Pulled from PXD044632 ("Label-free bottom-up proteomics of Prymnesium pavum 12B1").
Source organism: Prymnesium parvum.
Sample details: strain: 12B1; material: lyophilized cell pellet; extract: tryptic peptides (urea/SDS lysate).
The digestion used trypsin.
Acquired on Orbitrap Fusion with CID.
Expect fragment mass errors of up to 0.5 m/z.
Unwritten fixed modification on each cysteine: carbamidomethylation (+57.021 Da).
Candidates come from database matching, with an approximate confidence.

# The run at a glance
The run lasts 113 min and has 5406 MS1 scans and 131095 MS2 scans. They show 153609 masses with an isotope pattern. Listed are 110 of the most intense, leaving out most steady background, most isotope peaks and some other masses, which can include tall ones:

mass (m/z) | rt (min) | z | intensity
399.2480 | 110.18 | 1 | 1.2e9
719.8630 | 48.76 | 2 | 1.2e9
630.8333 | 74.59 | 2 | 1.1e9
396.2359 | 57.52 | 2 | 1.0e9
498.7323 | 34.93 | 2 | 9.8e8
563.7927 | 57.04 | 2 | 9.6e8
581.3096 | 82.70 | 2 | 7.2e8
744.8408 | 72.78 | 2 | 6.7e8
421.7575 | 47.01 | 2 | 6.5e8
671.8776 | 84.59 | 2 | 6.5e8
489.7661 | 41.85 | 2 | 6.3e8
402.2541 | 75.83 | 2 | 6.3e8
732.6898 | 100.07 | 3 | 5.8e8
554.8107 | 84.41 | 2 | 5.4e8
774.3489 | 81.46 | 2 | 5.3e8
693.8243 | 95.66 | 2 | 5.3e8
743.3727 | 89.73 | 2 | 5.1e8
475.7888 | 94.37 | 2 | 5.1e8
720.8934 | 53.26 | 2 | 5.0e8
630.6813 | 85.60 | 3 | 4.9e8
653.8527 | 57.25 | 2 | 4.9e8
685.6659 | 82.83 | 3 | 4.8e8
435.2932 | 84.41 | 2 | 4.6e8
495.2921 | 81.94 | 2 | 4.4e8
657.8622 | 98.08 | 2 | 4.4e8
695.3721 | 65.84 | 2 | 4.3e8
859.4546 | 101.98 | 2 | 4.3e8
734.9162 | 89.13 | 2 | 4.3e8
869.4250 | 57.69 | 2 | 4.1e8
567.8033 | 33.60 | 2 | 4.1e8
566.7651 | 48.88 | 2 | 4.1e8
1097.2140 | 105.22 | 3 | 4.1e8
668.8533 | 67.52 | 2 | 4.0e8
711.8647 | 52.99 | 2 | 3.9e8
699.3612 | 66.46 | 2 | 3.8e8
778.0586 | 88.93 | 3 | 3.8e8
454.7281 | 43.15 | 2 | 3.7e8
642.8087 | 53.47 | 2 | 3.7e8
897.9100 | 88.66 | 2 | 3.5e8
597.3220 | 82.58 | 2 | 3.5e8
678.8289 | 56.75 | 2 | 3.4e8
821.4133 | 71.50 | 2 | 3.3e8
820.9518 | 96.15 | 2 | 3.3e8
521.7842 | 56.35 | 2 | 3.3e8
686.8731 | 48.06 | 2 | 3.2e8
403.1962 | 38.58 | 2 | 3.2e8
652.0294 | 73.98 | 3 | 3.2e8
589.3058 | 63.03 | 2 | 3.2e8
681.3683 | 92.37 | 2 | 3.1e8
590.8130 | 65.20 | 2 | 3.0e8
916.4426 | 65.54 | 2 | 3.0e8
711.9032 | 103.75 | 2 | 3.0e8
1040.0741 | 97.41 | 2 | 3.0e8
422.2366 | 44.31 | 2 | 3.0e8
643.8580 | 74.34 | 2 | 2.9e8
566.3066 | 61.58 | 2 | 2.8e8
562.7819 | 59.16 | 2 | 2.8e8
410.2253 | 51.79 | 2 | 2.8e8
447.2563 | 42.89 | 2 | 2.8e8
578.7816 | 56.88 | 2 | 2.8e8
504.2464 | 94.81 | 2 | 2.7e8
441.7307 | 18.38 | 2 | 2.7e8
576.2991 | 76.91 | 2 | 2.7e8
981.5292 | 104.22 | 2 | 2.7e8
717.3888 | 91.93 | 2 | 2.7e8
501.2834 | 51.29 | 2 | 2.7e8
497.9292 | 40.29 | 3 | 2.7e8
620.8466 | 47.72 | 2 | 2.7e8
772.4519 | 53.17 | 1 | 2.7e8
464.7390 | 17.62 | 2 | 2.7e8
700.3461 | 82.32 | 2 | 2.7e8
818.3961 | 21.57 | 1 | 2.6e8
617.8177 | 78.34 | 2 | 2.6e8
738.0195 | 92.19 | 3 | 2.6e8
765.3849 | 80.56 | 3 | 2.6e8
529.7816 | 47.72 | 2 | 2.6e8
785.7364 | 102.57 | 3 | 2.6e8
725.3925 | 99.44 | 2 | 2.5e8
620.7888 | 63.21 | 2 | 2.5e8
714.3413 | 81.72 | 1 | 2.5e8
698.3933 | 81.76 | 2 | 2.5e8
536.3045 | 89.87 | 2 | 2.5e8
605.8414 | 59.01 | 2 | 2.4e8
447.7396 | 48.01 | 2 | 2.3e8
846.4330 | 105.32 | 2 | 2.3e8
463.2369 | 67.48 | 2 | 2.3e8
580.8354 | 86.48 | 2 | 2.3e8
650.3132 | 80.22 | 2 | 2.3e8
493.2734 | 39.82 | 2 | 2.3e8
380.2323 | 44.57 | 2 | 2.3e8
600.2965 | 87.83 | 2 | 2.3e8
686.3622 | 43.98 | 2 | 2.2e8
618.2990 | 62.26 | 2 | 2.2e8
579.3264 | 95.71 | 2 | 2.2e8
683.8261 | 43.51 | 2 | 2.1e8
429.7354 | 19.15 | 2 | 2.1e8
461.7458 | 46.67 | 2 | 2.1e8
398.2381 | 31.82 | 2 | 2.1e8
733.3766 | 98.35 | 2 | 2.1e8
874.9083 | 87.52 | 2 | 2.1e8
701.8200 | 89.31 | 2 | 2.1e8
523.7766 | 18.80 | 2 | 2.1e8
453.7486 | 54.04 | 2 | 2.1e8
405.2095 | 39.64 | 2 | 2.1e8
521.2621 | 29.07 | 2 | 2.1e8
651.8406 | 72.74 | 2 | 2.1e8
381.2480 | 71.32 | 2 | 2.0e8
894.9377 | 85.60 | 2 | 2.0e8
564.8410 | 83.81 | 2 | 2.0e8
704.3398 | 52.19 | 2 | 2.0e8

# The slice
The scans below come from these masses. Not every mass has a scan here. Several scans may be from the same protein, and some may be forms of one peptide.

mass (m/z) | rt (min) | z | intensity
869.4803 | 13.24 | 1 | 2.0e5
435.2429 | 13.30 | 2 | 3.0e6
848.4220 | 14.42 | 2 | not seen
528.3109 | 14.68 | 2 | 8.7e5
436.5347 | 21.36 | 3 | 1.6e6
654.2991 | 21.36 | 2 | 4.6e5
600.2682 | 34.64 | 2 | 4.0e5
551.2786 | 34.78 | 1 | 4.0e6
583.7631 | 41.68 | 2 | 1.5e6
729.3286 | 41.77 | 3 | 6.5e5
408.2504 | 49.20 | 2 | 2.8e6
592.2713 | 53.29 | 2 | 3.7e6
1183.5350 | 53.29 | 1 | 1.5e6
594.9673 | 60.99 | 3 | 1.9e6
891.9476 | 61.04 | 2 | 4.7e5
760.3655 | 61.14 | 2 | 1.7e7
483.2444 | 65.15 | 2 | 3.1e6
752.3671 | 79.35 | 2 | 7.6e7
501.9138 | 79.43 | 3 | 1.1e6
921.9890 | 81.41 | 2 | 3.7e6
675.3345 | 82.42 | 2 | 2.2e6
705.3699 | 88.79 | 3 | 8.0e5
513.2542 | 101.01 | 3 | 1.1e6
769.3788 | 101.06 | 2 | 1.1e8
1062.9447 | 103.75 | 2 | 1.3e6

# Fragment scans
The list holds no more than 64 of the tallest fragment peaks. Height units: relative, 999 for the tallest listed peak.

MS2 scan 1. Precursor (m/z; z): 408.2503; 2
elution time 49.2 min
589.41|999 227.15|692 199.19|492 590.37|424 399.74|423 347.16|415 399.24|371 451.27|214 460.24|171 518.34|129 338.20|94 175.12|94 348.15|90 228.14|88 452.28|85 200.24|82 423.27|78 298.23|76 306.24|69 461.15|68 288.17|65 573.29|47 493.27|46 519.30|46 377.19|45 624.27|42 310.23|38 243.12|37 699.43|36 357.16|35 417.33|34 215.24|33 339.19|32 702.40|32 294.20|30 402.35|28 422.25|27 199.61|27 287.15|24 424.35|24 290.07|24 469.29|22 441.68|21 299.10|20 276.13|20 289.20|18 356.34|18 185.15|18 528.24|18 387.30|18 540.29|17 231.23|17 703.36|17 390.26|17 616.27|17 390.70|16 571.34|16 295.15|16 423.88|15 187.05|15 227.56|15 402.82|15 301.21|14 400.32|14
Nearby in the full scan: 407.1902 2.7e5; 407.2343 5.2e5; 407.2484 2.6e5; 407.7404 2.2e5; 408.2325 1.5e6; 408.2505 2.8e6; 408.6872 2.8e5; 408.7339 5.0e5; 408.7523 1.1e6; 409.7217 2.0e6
Best hit: LLATELR (confidence 99%)
Ion assignments: 175.12 -> y1 | 199.19 -> a2 | 227.15 -> b2 | 288.17 -> y2 | 298.23 -> b3 | 399.74 -> prec-H2O²⁺ | 417.33 -> y3 | 518.34 -> y4 | 519.30 -> y4 13C | 589.41 -> y5 | 590.37 -> y5 13C | 702.40 -> y6 | 703.36 -> y6 13C

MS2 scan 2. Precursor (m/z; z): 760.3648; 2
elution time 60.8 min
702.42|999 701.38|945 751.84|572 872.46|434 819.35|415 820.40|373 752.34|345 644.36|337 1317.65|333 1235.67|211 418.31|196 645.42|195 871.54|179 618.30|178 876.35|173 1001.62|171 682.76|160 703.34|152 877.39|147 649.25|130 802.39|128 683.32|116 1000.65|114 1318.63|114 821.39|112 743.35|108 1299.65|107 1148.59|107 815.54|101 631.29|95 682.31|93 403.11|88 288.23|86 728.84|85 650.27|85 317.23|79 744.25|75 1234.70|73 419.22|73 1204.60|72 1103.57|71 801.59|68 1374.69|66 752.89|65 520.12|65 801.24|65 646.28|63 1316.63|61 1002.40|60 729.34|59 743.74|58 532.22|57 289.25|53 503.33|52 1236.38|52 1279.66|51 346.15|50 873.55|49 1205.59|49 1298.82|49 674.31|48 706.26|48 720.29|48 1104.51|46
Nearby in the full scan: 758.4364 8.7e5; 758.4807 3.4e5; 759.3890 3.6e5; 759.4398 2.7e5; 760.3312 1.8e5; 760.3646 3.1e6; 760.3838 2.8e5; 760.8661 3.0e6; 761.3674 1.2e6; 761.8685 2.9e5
Best hit: GVESM(ox)EGLGPETLGK (confidence 99%)
Ion assignments: 317.23 -> y3 | 418.31 -> y4 | 419.22 -> y4 13C | 520.12 -> b5 | 618.30 -> y12²⁺ | 631.29 -> b6-H2O | 644.36 -> y6 | 649.25 -> b6 | 682.31 -> y13²⁺ | 683.32 -> y7-H2O | 701.38 -> y7 | 706.26 -> b7 | 751.84 -> prec-H2O²⁺ | 752.34 -> prec-NH3²⁺ | 801.24 -> b8-H2O | 819.35 -> b8 | 871.54 -> y9 | 876.35 -> b9 | 1000.65 -> y10 | 1234.70 -> y12 | 1316.63 -> b13

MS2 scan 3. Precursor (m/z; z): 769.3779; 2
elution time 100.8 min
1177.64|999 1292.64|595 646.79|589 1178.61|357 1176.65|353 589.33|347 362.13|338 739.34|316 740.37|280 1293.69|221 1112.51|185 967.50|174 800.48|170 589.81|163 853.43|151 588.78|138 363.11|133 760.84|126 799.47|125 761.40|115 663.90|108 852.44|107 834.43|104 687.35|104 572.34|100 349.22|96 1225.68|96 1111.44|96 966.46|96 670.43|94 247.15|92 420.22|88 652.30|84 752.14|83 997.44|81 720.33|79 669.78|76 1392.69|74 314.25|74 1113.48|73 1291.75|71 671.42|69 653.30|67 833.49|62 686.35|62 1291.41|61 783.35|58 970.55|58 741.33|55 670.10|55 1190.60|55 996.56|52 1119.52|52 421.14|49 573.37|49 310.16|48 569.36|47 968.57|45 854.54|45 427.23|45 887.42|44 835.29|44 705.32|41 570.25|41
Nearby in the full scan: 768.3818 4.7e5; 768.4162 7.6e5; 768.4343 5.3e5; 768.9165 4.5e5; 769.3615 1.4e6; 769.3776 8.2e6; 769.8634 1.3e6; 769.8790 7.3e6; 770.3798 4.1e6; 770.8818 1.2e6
Best hit: VFDPLNLSTMASDK (confidence 99%)
Ion assignments: 247.15 -> b2 | 349.22 -> y3 | 362.13 -> b3 | 420.22 -> y4 | 572.34 -> b5 | 573.37 -> b5 13C | 588.78 -> y11²⁺ | 646.79 -> y12²⁺ | 652.30 -> y6 | 686.35 -> b6 | 739.34 -> y7 | 799.47 -> b7 | 834.43 -> y8-H2O | 835.29 -> y8-H2O 13C | 852.44 -> y8 | 966.46 -> y9 | 970.55 -> b9-NH3 | 1176.65 -> y11 | 1291.75 -> y12

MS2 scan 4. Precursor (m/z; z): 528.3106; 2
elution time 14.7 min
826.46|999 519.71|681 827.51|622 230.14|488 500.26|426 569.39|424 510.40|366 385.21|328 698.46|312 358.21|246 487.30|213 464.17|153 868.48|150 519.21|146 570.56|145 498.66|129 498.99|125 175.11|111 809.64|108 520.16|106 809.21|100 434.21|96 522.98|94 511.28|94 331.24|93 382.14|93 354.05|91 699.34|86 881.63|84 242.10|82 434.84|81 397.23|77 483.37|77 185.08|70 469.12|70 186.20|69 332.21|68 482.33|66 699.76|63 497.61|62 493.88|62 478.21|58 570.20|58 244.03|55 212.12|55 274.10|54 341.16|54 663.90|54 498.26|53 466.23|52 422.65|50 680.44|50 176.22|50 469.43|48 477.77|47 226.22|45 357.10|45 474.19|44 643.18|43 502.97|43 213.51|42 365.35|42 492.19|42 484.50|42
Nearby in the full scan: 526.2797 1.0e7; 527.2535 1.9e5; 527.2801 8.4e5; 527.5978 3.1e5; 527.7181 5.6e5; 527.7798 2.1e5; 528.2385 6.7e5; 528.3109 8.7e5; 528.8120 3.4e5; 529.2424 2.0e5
Best hit: TKQEPVVVR (confidence 90%)
Ion assignments: 175.11 -> y1 | 212.12 -> b2-H2O | 230.14 -> b2 | 274.10 -> y2 | 341.16 -> b3-NH3 | 358.21 -> b3 | 477.77 -> y8²⁺ | 487.30 -> b4 | 519.71 -> prec-H2O²⁺ | 569.39 -> y5 | 570.20 -> y5 13C | 680.44 -> y6-H2O | 698.46 -> y6 | 699.34 -> y6 13C | 826.46 -> y7 | 827.51 -> y7 13C | 881.63 -> b8

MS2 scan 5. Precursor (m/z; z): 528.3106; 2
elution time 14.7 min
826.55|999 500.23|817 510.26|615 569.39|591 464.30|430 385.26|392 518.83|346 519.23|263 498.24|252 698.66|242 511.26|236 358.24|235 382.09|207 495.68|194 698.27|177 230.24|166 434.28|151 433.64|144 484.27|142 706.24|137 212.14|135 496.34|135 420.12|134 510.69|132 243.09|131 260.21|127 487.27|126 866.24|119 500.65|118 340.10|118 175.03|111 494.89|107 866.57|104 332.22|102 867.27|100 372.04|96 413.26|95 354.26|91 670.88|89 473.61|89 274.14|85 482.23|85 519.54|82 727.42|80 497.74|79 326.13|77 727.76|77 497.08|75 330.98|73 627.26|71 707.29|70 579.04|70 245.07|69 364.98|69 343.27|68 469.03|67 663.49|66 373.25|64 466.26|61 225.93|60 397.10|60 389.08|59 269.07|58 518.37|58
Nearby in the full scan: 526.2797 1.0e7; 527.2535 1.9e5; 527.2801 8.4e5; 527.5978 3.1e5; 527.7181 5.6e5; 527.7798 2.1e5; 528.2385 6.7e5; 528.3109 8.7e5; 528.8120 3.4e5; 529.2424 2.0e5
Same precursor as scan 4 and at about the same time. Shared peaks include scan 4's b2, b3, b4, y1, y2, y5 and y7.
Best hit: TKQEPVVVR (confidence 90%)
Ion assignments: 175.03 -> y1 | 212.14 -> b2-H2O | 230.24 -> b2 | 274.14 -> y2 | 358.24 -> b3 | 373.25 -> y3 | 487.27 -> b4 | 518.83 -> prec-H2O²⁺ | 569.39 -> y5 | 826.55 -> y7

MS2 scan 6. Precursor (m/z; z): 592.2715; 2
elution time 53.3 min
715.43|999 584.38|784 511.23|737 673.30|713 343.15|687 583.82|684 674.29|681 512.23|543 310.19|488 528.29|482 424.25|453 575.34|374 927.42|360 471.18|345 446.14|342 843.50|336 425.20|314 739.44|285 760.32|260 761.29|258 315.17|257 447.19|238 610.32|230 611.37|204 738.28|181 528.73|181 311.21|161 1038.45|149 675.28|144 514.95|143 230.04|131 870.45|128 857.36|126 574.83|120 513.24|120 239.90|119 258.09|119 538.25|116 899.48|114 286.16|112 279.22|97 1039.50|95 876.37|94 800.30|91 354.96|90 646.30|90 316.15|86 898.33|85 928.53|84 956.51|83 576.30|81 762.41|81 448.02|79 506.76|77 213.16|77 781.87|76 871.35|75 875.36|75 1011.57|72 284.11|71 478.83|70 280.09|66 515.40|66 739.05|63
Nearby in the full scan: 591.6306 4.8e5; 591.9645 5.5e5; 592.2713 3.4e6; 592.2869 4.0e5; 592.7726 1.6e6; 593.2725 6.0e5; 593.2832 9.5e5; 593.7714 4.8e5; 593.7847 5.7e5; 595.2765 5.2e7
Best hit: (ac)-SQGMQVSNYK (confidence 99%)
Ion assignments: 230.04 -> a2 | 258.09 -> b2 | 310.19 -> y2 | 315.17 -> b3 | 424.25 -> y3 | 446.14 -> b4 | 511.23 -> y4 | 610.32 -> y5 | 673.30 -> b6 | 738.28 -> y6 | 760.32 -> b7 | 857.36 -> b8-NH3

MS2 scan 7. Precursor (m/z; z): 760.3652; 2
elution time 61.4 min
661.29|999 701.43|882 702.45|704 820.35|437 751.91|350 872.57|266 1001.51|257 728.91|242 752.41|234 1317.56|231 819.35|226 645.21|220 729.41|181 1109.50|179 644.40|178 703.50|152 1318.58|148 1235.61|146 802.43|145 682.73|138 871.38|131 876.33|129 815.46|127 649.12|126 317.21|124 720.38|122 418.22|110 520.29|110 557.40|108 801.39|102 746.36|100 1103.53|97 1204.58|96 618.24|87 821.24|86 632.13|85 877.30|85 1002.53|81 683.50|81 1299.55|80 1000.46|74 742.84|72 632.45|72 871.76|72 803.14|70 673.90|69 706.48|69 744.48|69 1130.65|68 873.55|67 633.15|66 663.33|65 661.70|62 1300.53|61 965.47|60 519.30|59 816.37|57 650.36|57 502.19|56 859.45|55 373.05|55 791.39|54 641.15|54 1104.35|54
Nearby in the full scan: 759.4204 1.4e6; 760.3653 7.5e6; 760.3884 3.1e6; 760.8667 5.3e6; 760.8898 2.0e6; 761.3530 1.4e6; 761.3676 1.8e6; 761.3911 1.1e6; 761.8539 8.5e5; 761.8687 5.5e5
The same precursor as scan 2. Recurring here: scan 2's b8, b9, y3, y4, y6, y7, y9 and y10.
Best hit: GVESM(ox)EGLGPETLGK (confidence 99%)
Ion assignments: 317.21 -> y3 | 373.05 -> b4 | 418.22 -> y4 | 502.19 -> b5-H2O | 520.29 -> b5 | 644.40 -> y6 | 649.12 -> b6 | 701.43 -> y7 | 791.39 -> a8 | 801.39 -> b8-H2O | 819.35 -> b8 | 871.38 -> y9 | 876.33 -> b9 | 877.30 -> b9 13C | 1000.46 -> y10 | 1130.65 -> y11-NH3

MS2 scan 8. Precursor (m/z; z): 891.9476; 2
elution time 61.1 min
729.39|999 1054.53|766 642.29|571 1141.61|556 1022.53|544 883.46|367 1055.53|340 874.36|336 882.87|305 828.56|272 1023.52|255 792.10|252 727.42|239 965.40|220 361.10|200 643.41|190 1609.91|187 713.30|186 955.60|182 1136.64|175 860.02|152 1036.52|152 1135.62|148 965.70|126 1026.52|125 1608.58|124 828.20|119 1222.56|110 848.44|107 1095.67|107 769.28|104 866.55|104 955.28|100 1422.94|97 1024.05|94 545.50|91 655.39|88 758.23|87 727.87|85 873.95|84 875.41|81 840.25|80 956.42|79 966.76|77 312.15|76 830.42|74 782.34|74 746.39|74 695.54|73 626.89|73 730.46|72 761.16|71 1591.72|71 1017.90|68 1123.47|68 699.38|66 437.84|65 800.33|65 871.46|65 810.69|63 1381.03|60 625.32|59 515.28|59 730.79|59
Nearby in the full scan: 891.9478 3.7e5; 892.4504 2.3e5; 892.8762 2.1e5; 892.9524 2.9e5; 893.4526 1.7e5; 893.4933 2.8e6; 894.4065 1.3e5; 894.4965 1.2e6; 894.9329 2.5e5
Best hit: SIEGSSSLGHVSPALADR (confidence 99%)
Ion assignments: 312.15 -> b3-H2O | 361.10 -> y3 | 545.50 -> y5 | 625.32 -> y6-NH3 | 642.29 -> y6 | 643.41 -> y6 13C | 655.39 -> y13²⁺ or b14²⁺ | 727.42 -> y15²⁺ | 729.39 -> y7 | 730.46 -> y7 13C | 761.16 -> b8 | 792.10 -> y16²⁺ | 800.33 -> b9-H2O | 828.56 -> y8 | 848.44 -> y17²⁺ | 882.87 -> prec-H2O²⁺ | 955.60 -> b10 | 956.42 -> b10 13C | 965.40 -> y9 | 1022.53 -> y10 | 1023.52 -> y10 13C | 1026.52 -> a11 | 1036.52 -> b11-H2O | 1054.53 -> b11 | 1055.53 -> b11 13C | 1123.47 -> b12-H2O | 1135.62 -> y11 | 1141.61 -> b12 | 1222.56 -> y12 | 1422.94 -> b15 | 1591.72 -> b17-NH3 | 1608.58 -> b17

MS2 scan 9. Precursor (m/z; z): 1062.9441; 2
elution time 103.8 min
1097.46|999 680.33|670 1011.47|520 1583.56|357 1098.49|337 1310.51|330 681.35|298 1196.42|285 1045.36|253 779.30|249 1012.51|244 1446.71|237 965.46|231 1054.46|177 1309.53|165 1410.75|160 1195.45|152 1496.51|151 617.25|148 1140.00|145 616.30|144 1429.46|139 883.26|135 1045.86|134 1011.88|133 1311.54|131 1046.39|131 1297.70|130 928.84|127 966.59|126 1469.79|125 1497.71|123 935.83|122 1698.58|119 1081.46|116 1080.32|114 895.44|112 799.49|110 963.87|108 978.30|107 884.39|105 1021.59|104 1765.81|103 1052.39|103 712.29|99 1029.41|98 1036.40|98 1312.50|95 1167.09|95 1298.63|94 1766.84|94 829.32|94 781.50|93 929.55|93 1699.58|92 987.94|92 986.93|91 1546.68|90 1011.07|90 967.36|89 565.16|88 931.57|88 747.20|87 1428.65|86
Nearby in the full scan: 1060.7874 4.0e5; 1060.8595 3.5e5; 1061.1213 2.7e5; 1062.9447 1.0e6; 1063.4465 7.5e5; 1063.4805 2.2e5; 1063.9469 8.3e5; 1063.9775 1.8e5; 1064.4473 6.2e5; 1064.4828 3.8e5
Best hit: SLNLDSWNDDWVDNM(ox)ER (confidence 90%)
Ion assignments: 565.16 -> y4 | 680.33 -> y5 | 681.35 -> y5 13C | 779.30 -> y6 | 965.46 -> y7 | 966.59 -> y7 13C | 1045.36 -> b9 | 1080.32 -> y8 | 1195.45 -> y9 | 1309.53 -> y10 | 1428.65 -> b12-NH3

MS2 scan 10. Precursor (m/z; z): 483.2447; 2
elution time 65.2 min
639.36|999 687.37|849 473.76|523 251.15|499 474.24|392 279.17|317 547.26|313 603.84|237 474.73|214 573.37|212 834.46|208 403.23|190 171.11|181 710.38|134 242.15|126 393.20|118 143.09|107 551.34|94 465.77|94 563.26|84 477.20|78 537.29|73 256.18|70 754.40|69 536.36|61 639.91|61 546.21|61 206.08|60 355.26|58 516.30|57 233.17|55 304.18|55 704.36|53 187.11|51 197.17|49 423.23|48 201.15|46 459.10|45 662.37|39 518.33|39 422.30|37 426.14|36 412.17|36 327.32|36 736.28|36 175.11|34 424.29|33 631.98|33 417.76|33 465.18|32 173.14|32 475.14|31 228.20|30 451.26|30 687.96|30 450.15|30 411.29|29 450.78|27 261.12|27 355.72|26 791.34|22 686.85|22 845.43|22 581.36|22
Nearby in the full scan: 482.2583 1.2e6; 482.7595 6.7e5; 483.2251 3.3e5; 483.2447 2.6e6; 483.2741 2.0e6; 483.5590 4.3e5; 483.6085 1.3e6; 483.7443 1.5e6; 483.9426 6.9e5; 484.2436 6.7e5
Best hit: MFNGLVER (confidence 99%)
Ion assignments: 175.11 -> y1 | 251.15 -> a2 | 261.12 -> b2-H2O | 279.17 -> b2 | 304.18 -> y2 | 393.20 -> b3 | 403.23 -> y3 | 417.76 -> y7²⁺ | 450.15 -> b4 | 473.76 -> prec-H2O²⁺ | 516.30 -> y4 | 546.21 -> b5-NH3 | 563.26 -> b5 | 573.37 -> y5 | 662.37 -> b6 | 687.37 -> y6 | 791.34 -> b7 | 834.46 -> y7

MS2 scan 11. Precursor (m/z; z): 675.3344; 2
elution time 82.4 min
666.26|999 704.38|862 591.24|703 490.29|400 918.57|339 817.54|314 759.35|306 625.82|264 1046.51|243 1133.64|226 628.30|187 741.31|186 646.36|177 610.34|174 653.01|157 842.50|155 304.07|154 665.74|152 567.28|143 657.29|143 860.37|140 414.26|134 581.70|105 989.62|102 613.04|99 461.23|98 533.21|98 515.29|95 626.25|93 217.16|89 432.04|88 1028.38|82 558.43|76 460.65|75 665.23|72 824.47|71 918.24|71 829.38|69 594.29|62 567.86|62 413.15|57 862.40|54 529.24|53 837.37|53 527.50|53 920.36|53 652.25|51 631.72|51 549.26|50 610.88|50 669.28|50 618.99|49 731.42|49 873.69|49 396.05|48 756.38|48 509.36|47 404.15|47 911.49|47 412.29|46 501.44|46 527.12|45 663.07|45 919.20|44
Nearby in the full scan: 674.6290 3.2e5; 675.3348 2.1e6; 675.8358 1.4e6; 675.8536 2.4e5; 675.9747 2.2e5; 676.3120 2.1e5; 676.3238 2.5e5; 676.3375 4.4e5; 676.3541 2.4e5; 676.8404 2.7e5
Best hit: SESGATLLTWER (confidence 99%)
Ion assignments: 217.16 -> b2 | 304.07 -> b3 or y2 | 404.15 -> a5 | 414.26 -> b5-H2O | 432.04 -> b5 | 490.29 -> y3 | 533.21 -> b6 | 567.28 -> y10²⁺ | 591.24 -> y4 | 628.30 -> b7-H2O | 646.36 -> b7 | 666.26 -> prec-H2O²⁺ | 704.38 -> y5 | 731.42 -> a8 | 741.31 -> b8-H2O | 759.35 -> b8 | 817.54 -> y6 | 842.50 -> b9-H2O | 860.37 -> b9 | 918.57 -> y7 | 989.62 -> y8 | 1046.51 -> b10 or y9 | 1133.64 -> y10

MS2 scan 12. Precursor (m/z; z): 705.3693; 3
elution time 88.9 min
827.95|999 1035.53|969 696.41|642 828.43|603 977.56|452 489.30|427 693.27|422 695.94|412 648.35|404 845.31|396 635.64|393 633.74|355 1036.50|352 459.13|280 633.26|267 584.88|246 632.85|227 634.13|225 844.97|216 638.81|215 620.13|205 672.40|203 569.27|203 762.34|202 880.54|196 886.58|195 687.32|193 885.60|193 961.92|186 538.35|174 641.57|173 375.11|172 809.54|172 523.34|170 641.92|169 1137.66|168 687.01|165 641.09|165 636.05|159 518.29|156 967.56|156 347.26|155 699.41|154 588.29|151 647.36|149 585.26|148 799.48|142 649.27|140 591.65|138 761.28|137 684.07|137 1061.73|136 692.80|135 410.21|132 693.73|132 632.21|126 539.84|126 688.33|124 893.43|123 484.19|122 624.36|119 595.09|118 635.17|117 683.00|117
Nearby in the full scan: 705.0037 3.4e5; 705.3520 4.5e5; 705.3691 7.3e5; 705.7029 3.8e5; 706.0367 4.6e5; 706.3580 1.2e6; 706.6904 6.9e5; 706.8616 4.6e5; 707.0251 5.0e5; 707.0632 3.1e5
Best hit: (pyro)-QFAGQHEVGVTPAHLELGLK (confidence 80%)
Ion assignments: 489.30 -> y9²⁺ | 539.84 -> y10²⁺ | 569.27 -> b11²⁺ | 672.40 -> y6 | 699.41 -> prec-H2O³⁺ | 809.54 -> y7 | 880.54 -> y8 | 977.56 -> y9

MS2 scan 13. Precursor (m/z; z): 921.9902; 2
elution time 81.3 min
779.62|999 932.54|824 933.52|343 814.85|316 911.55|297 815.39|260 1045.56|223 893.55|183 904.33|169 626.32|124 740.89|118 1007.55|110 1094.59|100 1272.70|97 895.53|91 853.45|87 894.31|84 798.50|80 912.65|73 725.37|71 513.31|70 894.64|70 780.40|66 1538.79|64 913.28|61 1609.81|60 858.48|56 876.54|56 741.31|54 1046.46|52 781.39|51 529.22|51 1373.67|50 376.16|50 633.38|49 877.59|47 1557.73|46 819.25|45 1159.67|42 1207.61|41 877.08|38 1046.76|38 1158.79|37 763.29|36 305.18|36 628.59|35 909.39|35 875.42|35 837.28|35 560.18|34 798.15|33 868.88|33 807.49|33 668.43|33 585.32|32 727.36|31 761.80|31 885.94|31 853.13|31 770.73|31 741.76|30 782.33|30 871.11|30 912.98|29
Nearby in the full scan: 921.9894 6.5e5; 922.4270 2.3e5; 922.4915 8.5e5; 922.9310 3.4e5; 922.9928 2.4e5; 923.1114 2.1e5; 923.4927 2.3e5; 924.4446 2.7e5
Best hit: TLAPSTNLLPSDASAVASK (confidence 99%)
Ion assignments: 305.18 -> y3 | 633.38 -> y7 | 668.43 -> b7-NH3 | 779.62 -> y16²⁺ | 798.50 -> b8 | 814.85 -> y17²⁺ | 893.55 -> b9-H2O | 911.55 -> b9 | 912.65 -> b9 13C | 912.98 -> prec-H2O²⁺ | 932.54 -> y10 | 933.52 -> y10 13C | 1045.56 -> y11 | 1046.46 -> y11 13C | 1158.79 -> y12 | 1272.70 -> y13 | 1373.67 -> y14 | 1538.79 -> b16 | 1609.81 -> b17

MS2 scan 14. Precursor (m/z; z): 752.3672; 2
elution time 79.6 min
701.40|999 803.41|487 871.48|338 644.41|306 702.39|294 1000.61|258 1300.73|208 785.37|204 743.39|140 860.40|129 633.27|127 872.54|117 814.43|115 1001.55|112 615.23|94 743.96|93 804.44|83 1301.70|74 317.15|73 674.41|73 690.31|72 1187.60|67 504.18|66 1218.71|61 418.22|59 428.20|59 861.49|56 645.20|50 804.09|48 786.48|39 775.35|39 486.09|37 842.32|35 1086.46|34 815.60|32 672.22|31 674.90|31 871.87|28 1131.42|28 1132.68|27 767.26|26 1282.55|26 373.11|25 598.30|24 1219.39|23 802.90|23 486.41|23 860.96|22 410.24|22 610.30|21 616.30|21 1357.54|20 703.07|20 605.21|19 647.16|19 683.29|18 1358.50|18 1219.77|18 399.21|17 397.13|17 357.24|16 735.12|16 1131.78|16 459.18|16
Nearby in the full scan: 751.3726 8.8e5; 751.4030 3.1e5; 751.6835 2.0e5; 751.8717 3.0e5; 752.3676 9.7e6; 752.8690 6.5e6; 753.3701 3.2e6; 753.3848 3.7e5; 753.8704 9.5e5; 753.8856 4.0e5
Relative to scan 2, this peptide measures about 16.00 Da lighter. The peaks in common include that scan's y3, y4, y6, y7, y9 and y10. Moved by the same mass: that scan's b5 to 504.18, b6 to 633.27, b7 to 690.31, b8 to 803.41, b9 to 860.40.
Best hit: GVESMEGLGPETLGK (confidence 99%)
Ion assignments: 317.15 -> y3 | 373.11 -> b4 | 418.22 -> y4 | 504.18 -> b5 | 615.23 -> b6-H2O | 616.30 -> b6-H2O 13C | 633.27 -> b6 | 644.41 -> y6 | 672.22 -> b7-H2O | 674.41 -> y13²⁺ | 690.31 -> b7 | 701.40 -> y7 | 702.39 -> y7 13C | 743.39 -> prec-H2O²⁺ | 775.35 -> a8 | 785.37 -> b8-H2O | 786.48 -> b8-H2O 13C | 803.41 -> b8 | 814.43 -> y8 | 815.60 -> y8 13C | 842.32 -> b9-H2O | 860.40 -> b9 | 871.48 -> y9 | 1000.61 -> y10 | 1001.55 -> y10 13C | 1086.46 -> b11 | 1187.60 -> b12 | 1218.71 -> y12 | 1282.55 -> b13-H2O | 1300.73 -> b13 | 1301.70 -> b13 13C | 1357.54 -> b14 | 1358.50 -> b14 13C

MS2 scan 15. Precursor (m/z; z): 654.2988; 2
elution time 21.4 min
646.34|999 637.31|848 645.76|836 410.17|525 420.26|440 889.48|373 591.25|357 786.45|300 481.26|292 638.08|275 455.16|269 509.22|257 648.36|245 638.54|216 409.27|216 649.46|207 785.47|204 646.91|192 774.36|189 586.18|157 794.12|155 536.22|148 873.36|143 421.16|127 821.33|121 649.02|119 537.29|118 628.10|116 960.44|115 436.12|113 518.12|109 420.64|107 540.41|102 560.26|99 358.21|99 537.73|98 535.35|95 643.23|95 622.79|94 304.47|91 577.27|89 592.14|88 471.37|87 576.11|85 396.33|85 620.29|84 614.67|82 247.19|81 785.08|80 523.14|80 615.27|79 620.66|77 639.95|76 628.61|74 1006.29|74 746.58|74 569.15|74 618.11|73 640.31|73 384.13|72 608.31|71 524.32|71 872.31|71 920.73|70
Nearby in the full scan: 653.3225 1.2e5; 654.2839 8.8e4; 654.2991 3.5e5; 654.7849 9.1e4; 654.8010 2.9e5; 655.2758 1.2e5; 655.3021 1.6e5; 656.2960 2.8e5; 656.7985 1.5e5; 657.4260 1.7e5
Best hit: FSNSSHIDASSR (confidence 99%)
Ion assignments: 420.26 -> y4 | 436.12 -> b4 | 523.14 -> b5 | 535.35 -> y5 | 643.23 -> b6-NH3 | 645.76 -> prec-H2O²⁺ | 648.36 -> y6 | 785.47 -> y7 | 872.31 -> y8

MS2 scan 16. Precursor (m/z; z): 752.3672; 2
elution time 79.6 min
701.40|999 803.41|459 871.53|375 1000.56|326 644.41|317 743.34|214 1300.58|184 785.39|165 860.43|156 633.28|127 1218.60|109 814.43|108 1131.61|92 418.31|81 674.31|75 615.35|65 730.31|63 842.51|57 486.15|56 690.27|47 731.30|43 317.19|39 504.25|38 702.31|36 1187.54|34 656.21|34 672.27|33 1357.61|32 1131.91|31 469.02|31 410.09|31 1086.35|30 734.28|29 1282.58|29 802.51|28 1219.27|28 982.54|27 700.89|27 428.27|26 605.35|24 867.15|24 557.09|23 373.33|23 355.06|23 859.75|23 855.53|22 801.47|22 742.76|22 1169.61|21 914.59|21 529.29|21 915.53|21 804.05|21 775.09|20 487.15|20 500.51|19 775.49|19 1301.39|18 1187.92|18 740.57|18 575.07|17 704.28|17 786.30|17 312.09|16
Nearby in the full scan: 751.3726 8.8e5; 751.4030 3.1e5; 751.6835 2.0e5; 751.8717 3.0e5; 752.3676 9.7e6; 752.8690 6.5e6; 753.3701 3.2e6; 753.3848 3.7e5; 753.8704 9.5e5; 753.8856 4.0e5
Same precursor as scan 14 and at about the same time. Recurring here: that scan's y4, y6, y7, y8, y9, y10, y12 and y13²⁺.
Best hit: GVESMEGLGPETLGK (confidence 99%)
Ion assignments: 317.19 -> y3 | 373.33 -> b4 | 418.31 -> y4 | 486.15 -> b5-H2O | 487.15 -> b5-H2O 13C | 504.25 -> b5 | 529.29 -> y5-H2O | 605.35 -> a6 | 615.35 -> b6-H2O | 633.28 -> b6 | 644.41 -> y6 | 672.27 -> b7-H2O | 674.31 -> y13²⁺ | 690.27 -> b7 | 701.40 -> y7 | 702.31 -> y7 13C | 743.34 -> prec-H2O²⁺ | 785.39 -> b8-H2O | 786.30 -> b8-H2O 13C | 803.41 -> b8 | 814.43 -> y8 | 842.51 -> b9-H2O | 860.43 -> b9 | 871.53 -> y9 | 982.54 -> y10-H2O | 1000.56 -> y10 | 1131.61 -> y11 | 1169.61 -> b12-H2O | 1187.54 -> b12 | 1218.60 -> y12 | 1282.58 -> b13-H2O | 1300.58 -> b13 | 1301.39 -> b13 13C | 1357.61 -> b14

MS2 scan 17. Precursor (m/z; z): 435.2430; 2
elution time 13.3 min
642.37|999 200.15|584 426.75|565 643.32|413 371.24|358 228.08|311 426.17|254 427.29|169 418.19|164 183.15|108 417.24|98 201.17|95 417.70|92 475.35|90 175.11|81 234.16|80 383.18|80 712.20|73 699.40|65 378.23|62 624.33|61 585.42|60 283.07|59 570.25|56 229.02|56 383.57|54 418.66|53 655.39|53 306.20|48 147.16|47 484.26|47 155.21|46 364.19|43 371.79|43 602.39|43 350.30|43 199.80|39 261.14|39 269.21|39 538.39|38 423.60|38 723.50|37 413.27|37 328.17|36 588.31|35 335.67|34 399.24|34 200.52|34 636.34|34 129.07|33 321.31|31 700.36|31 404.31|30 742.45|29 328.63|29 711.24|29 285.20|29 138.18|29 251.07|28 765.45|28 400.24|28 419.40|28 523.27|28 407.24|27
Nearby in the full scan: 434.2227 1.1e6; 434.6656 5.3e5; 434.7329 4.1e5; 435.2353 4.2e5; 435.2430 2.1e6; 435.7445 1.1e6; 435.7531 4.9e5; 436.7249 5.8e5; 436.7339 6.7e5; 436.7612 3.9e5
Best hit: NLGTHLSK (confidence 99%)
Ion assignments: 129.07 -> y1-H2O | 147.16 -> y1 | 200.15 -> a2 | 228.08 -> b2 | 234.16 -> y2 | 285.20 -> b3 | 426.17 -> prec-H2O²⁺ | 484.26 -> y4 | 523.27 -> b5 | 585.42 -> y5 | 624.33 -> y6-H2O | 636.34 -> b6 | 642.37 -> y6 | 643.32 -> y6 13C | 723.50 -> b7

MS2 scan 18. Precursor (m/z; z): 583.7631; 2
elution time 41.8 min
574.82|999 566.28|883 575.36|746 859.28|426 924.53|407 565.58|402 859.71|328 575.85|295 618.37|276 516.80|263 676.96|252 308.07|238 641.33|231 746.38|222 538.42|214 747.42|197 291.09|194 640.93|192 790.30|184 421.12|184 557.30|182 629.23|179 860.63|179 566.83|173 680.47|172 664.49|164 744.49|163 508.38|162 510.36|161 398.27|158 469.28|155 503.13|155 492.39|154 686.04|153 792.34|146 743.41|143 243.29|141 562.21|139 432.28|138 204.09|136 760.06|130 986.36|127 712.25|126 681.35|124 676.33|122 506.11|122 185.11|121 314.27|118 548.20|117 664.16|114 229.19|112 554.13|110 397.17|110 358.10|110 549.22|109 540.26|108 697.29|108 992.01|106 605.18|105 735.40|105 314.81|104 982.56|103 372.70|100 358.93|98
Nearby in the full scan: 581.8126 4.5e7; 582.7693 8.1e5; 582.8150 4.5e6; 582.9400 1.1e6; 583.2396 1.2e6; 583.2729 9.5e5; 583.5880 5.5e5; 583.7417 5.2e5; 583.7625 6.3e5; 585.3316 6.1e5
Best hit: FCLQDANNGK (confidence 99%)
Ion assignments: 204.09 -> y2 | 308.07 -> b2 | 421.12 -> b3 | 432.28 -> y4 | 503.13 -> y5 | 510.36 -> y9²⁺ | 574.82 -> prec-H2O²⁺ | 618.37 -> y6 | 664.16 -> b5 | 735.40 -> b6 | 746.38 -> y7 | 859.28 -> y8

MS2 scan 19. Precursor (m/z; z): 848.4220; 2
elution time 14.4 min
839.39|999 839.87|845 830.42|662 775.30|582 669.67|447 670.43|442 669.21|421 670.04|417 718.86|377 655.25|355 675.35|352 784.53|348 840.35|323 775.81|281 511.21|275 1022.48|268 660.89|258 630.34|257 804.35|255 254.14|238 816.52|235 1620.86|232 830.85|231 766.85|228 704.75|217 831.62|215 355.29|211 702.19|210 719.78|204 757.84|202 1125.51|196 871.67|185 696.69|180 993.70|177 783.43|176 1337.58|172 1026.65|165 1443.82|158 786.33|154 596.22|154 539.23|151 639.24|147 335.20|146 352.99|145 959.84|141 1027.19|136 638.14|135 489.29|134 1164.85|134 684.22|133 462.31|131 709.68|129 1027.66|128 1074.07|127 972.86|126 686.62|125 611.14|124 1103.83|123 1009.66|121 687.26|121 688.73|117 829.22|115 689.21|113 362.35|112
Best hit: RPTAEDSNSQNHVLK (confidence 85%)
Ion assignments: 254.14 -> b2 | 355.29 -> b3 | 669.67 -> b12²⁺ | 718.86 -> b13²⁺ | 775.30 -> b14²⁺ | 839.39 -> prec-H2O²⁺ | 1026.65 -> y9 | 1337.58 -> b12

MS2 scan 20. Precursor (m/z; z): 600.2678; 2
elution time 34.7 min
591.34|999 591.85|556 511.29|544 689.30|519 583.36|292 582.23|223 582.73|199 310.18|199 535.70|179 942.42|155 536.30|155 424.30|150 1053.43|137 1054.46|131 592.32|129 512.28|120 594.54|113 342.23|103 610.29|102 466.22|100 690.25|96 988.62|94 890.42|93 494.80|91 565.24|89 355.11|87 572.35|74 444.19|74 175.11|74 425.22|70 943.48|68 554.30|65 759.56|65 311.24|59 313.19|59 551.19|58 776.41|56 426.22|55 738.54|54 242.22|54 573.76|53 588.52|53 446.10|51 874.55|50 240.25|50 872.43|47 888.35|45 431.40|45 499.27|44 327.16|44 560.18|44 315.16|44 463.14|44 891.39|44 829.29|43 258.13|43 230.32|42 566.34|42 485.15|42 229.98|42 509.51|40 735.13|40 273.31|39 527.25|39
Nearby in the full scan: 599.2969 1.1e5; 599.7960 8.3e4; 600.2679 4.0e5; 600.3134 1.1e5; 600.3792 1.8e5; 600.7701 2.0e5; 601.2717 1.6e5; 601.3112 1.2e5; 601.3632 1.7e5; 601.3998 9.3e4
Relative to scan 6, this peptide measures about 15.99 Da heavier. Recurring here: that scan's b2, b3, y2, y3, y4 and y5. Moved by the same mass: that scan's b6 to 689.30, b7 to 776.41.
Best hit: (ac)-SQGM(ox)QVSNYK (confidence 99%)
Ion assignments: 240.25 -> b2-H2O | 258.13 -> b2 | 310.18 -> y2 | 315.16 -> b3 | 424.30 -> y3 | 444.19 -> b4-H2O | 511.29 -> y4 | 512.28 -> y4 13C | 535.70 -> y9²⁺ | 572.35 -> b5-H2O | 591.34 -> prec-H2O²⁺ | 610.29 -> y5 | 689.30 -> b6 | 690.25 -> b6 13C | 776.41 -> b7 | 872.43 -> b8-H2O | 890.42 -> b8 | 891.39 -> b8 13C | 942.42 -> y8 | 943.48 -> y8 13C | 1053.43 -> b9

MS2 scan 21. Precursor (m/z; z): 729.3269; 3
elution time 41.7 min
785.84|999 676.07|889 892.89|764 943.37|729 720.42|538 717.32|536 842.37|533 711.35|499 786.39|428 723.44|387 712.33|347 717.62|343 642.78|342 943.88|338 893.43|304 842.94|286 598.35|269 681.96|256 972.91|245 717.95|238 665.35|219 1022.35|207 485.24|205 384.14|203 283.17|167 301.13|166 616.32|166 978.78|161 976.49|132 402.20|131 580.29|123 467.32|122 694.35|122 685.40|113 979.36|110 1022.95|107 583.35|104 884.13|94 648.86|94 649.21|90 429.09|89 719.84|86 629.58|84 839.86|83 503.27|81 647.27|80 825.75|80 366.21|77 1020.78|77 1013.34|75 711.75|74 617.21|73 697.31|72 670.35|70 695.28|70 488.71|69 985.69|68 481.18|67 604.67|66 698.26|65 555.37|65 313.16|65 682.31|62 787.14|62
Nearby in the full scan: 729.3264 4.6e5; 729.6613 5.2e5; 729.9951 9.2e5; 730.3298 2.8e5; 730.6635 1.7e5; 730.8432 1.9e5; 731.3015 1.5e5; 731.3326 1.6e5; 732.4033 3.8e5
Best hit: AASATTINGDGNHPDAAASAMDK (confidence 99%)
Ion assignments: 283.17 -> b4-H2O | 301.13 -> b4 | 384.14 -> b5-H2O | 402.20 -> b5 | 429.09 -> y13³⁺ | 467.32 -> y14³⁺ | 485.24 -> b6-H2O | 488.71 -> y10²⁺ | 503.27 -> b6 | 598.35 -> b7-H2O | 616.32 -> b7 | 617.21 -> b7 13C | 629.58 -> y19³⁺ | 642.78 -> y13²⁺ | 711.75 -> b15²⁺ | 723.44 -> prec-H2O³⁺ | 785.84 -> y16²⁺ | 842.37 -> y17²⁺ | 892.89 -> y18²⁺ | 943.37 -> y19²⁺ | 976.49 -> y10 | 978.78 -> y20²⁺ | 1020.78 -> b22²⁺ | 1022.35 -> y21²⁺

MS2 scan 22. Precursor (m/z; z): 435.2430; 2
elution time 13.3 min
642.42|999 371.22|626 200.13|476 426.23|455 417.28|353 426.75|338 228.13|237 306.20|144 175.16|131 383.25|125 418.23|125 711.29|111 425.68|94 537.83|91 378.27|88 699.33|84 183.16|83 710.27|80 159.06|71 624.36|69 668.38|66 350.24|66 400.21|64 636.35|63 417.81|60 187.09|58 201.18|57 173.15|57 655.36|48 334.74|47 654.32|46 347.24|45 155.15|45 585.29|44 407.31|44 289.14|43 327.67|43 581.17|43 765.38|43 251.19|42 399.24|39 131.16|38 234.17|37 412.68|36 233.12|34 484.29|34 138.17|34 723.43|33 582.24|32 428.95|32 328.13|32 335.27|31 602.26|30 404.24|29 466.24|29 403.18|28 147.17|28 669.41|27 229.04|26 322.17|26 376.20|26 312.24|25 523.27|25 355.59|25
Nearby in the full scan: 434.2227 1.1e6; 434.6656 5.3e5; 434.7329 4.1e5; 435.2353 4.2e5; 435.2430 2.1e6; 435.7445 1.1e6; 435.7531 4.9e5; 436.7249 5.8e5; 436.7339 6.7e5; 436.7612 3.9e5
The same precursor as scan 17 and at about the same time. Recurring here: that scan's b5, b6, b7, y1, y2, y4, y5 and y6.
Best hit: NLGTHLSK (confidence 99%)
Ion assignments: 147.17 -> y1 | 200.13 -> a2 | 228.13 -> b2 | 234.17 -> y2 | 347.24 -> y3 | 378.27 -> y7²⁺ | 426.23 -> prec-H2O²⁺ | 466.24 -> y4-H2O | 484.29 -> y4 | 523.27 -> b5 | 585.29 -> y5 | 624.36 -> y6-H2O | 636.35 -> b6 | 642.42 -> y6 | 723.43 -> b7

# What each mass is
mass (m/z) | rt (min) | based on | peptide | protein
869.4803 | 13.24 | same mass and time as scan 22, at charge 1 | NLGTHLSK | Arf-GAP domain-containing protein (A0AB34J5G3)
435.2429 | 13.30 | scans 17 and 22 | NLGTHLSK | Arf-GAP domain-containing protein (A0AB34J5G3)
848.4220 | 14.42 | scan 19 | RPTAEDSNSQNHVLK | Arf-GAP domain-containing protein (A0AB34J5G3)
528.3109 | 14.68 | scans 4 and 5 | TKQEPVVVR | cGMP-dependent protein kinase (A0AB34J133)
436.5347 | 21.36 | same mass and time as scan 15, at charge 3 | FSNSSHIDASSR | cGMP-dependent protein kinase (A0AB34J133)
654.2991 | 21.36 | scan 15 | FSNSSHIDASSR | cGMP-dependent protein kinase (A0AB34J133)
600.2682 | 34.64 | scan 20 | (ac)-SQGM(ox)QVSNYK | Arf-GAP domain-containing protein (A0AB34J5G3)
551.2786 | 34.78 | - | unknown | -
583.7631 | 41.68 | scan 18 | FCLQDANNGK | cGMP-dependent protein kinase (A0AB34J133)
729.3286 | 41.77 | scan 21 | AASATTINGDGNHPDAAASAMDK | cGMP-dependent protein kinase (A0AB34J133)
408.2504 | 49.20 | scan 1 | LLATELR | cGMP-dependent protein kinase (A0AB34J133)
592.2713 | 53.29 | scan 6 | (ac)-SQGMQVSNYK | Arf-GAP domain-containing protein (A0AB34J5G3)
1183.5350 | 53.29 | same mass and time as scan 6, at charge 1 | (ac)-SQGMQVSNYK | Arf-GAP domain-containing protein (A0AB34J5G3)
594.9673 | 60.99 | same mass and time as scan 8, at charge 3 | SIEGSSSLGHVSPALADR | cGMP-dependent protein kinase (A0AB34J133)
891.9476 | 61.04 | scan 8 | SIEGSSSLGHVSPALADR | cGMP-dependent protein kinase (A0AB34J133)
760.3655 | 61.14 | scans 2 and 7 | GVESM(ox)EGLGPETLGK | Uncharacterized protein (A0AB34J3Y5)
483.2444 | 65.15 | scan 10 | MFNGLVER | Mitochondrial import inner membrane translocase subunit (A0AB34J7Q2)
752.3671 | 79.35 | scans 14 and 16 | GVESMEGLGPETLGK | Uncharacterized protein (A0AB34J3Y5)
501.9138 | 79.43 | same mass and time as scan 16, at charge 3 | GVESMEGLGPETLGK | Uncharacterized protein (A0AB34J3Y5)
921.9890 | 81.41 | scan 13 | TLAPSTNLLPSDASAVASK | Uncharacterized protein (A0AB34J3Y5)
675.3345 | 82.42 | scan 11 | SESGATLLTWER | cGMP-dependent protein kinase (A0AB34J133)
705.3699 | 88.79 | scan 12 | (pyro)-QFAGQHEVGVTPAHLELGLK (uncertain) | cGMP-dependent protein kinase (A0AB34J133), if the peptide is right
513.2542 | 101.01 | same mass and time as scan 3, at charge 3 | VFDPLNLSTMASDK | Uncharacterized protein (A0AB34J3Y5)
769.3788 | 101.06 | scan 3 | VFDPLNLSTMASDK | Uncharacterized protein (A0AB34J3Y5)
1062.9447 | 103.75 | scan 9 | SLNLDSWNDDWVDNM(ox)ER | Arf-GAP domain-containing protein (A0AB34J5G3)

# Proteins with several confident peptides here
- Scans 1, 4, 5, 8, 11, 15, 18 and 21: 7 peptides of cGMP-dependent protein kinase (AB1Y20_006698, A0AB34J133). These scans cover residues 78-89, 175-184, 252-269, 381-389, 528-539, 916-922 and 1189-1211 of its 1218 residues. Scan 12 may belong here too.
- Scans 2, 3, 7, 13, 14 and 16: 3 peptides of Uncharacterized protein (AB1Y20_005366, A0AB34J3Y5). These scans cover residues 29-57 and 156-174 of its 205 residues.
- Scans 6, 9, 17, 19, 20 and 22: 4 peptides of Arf-GAP domain-containing protein (AB1Y20_006261, A0AB34J5G3). These scans cover residues 40-49, 105-112, 115-131 and 149-163 of its 500 residues.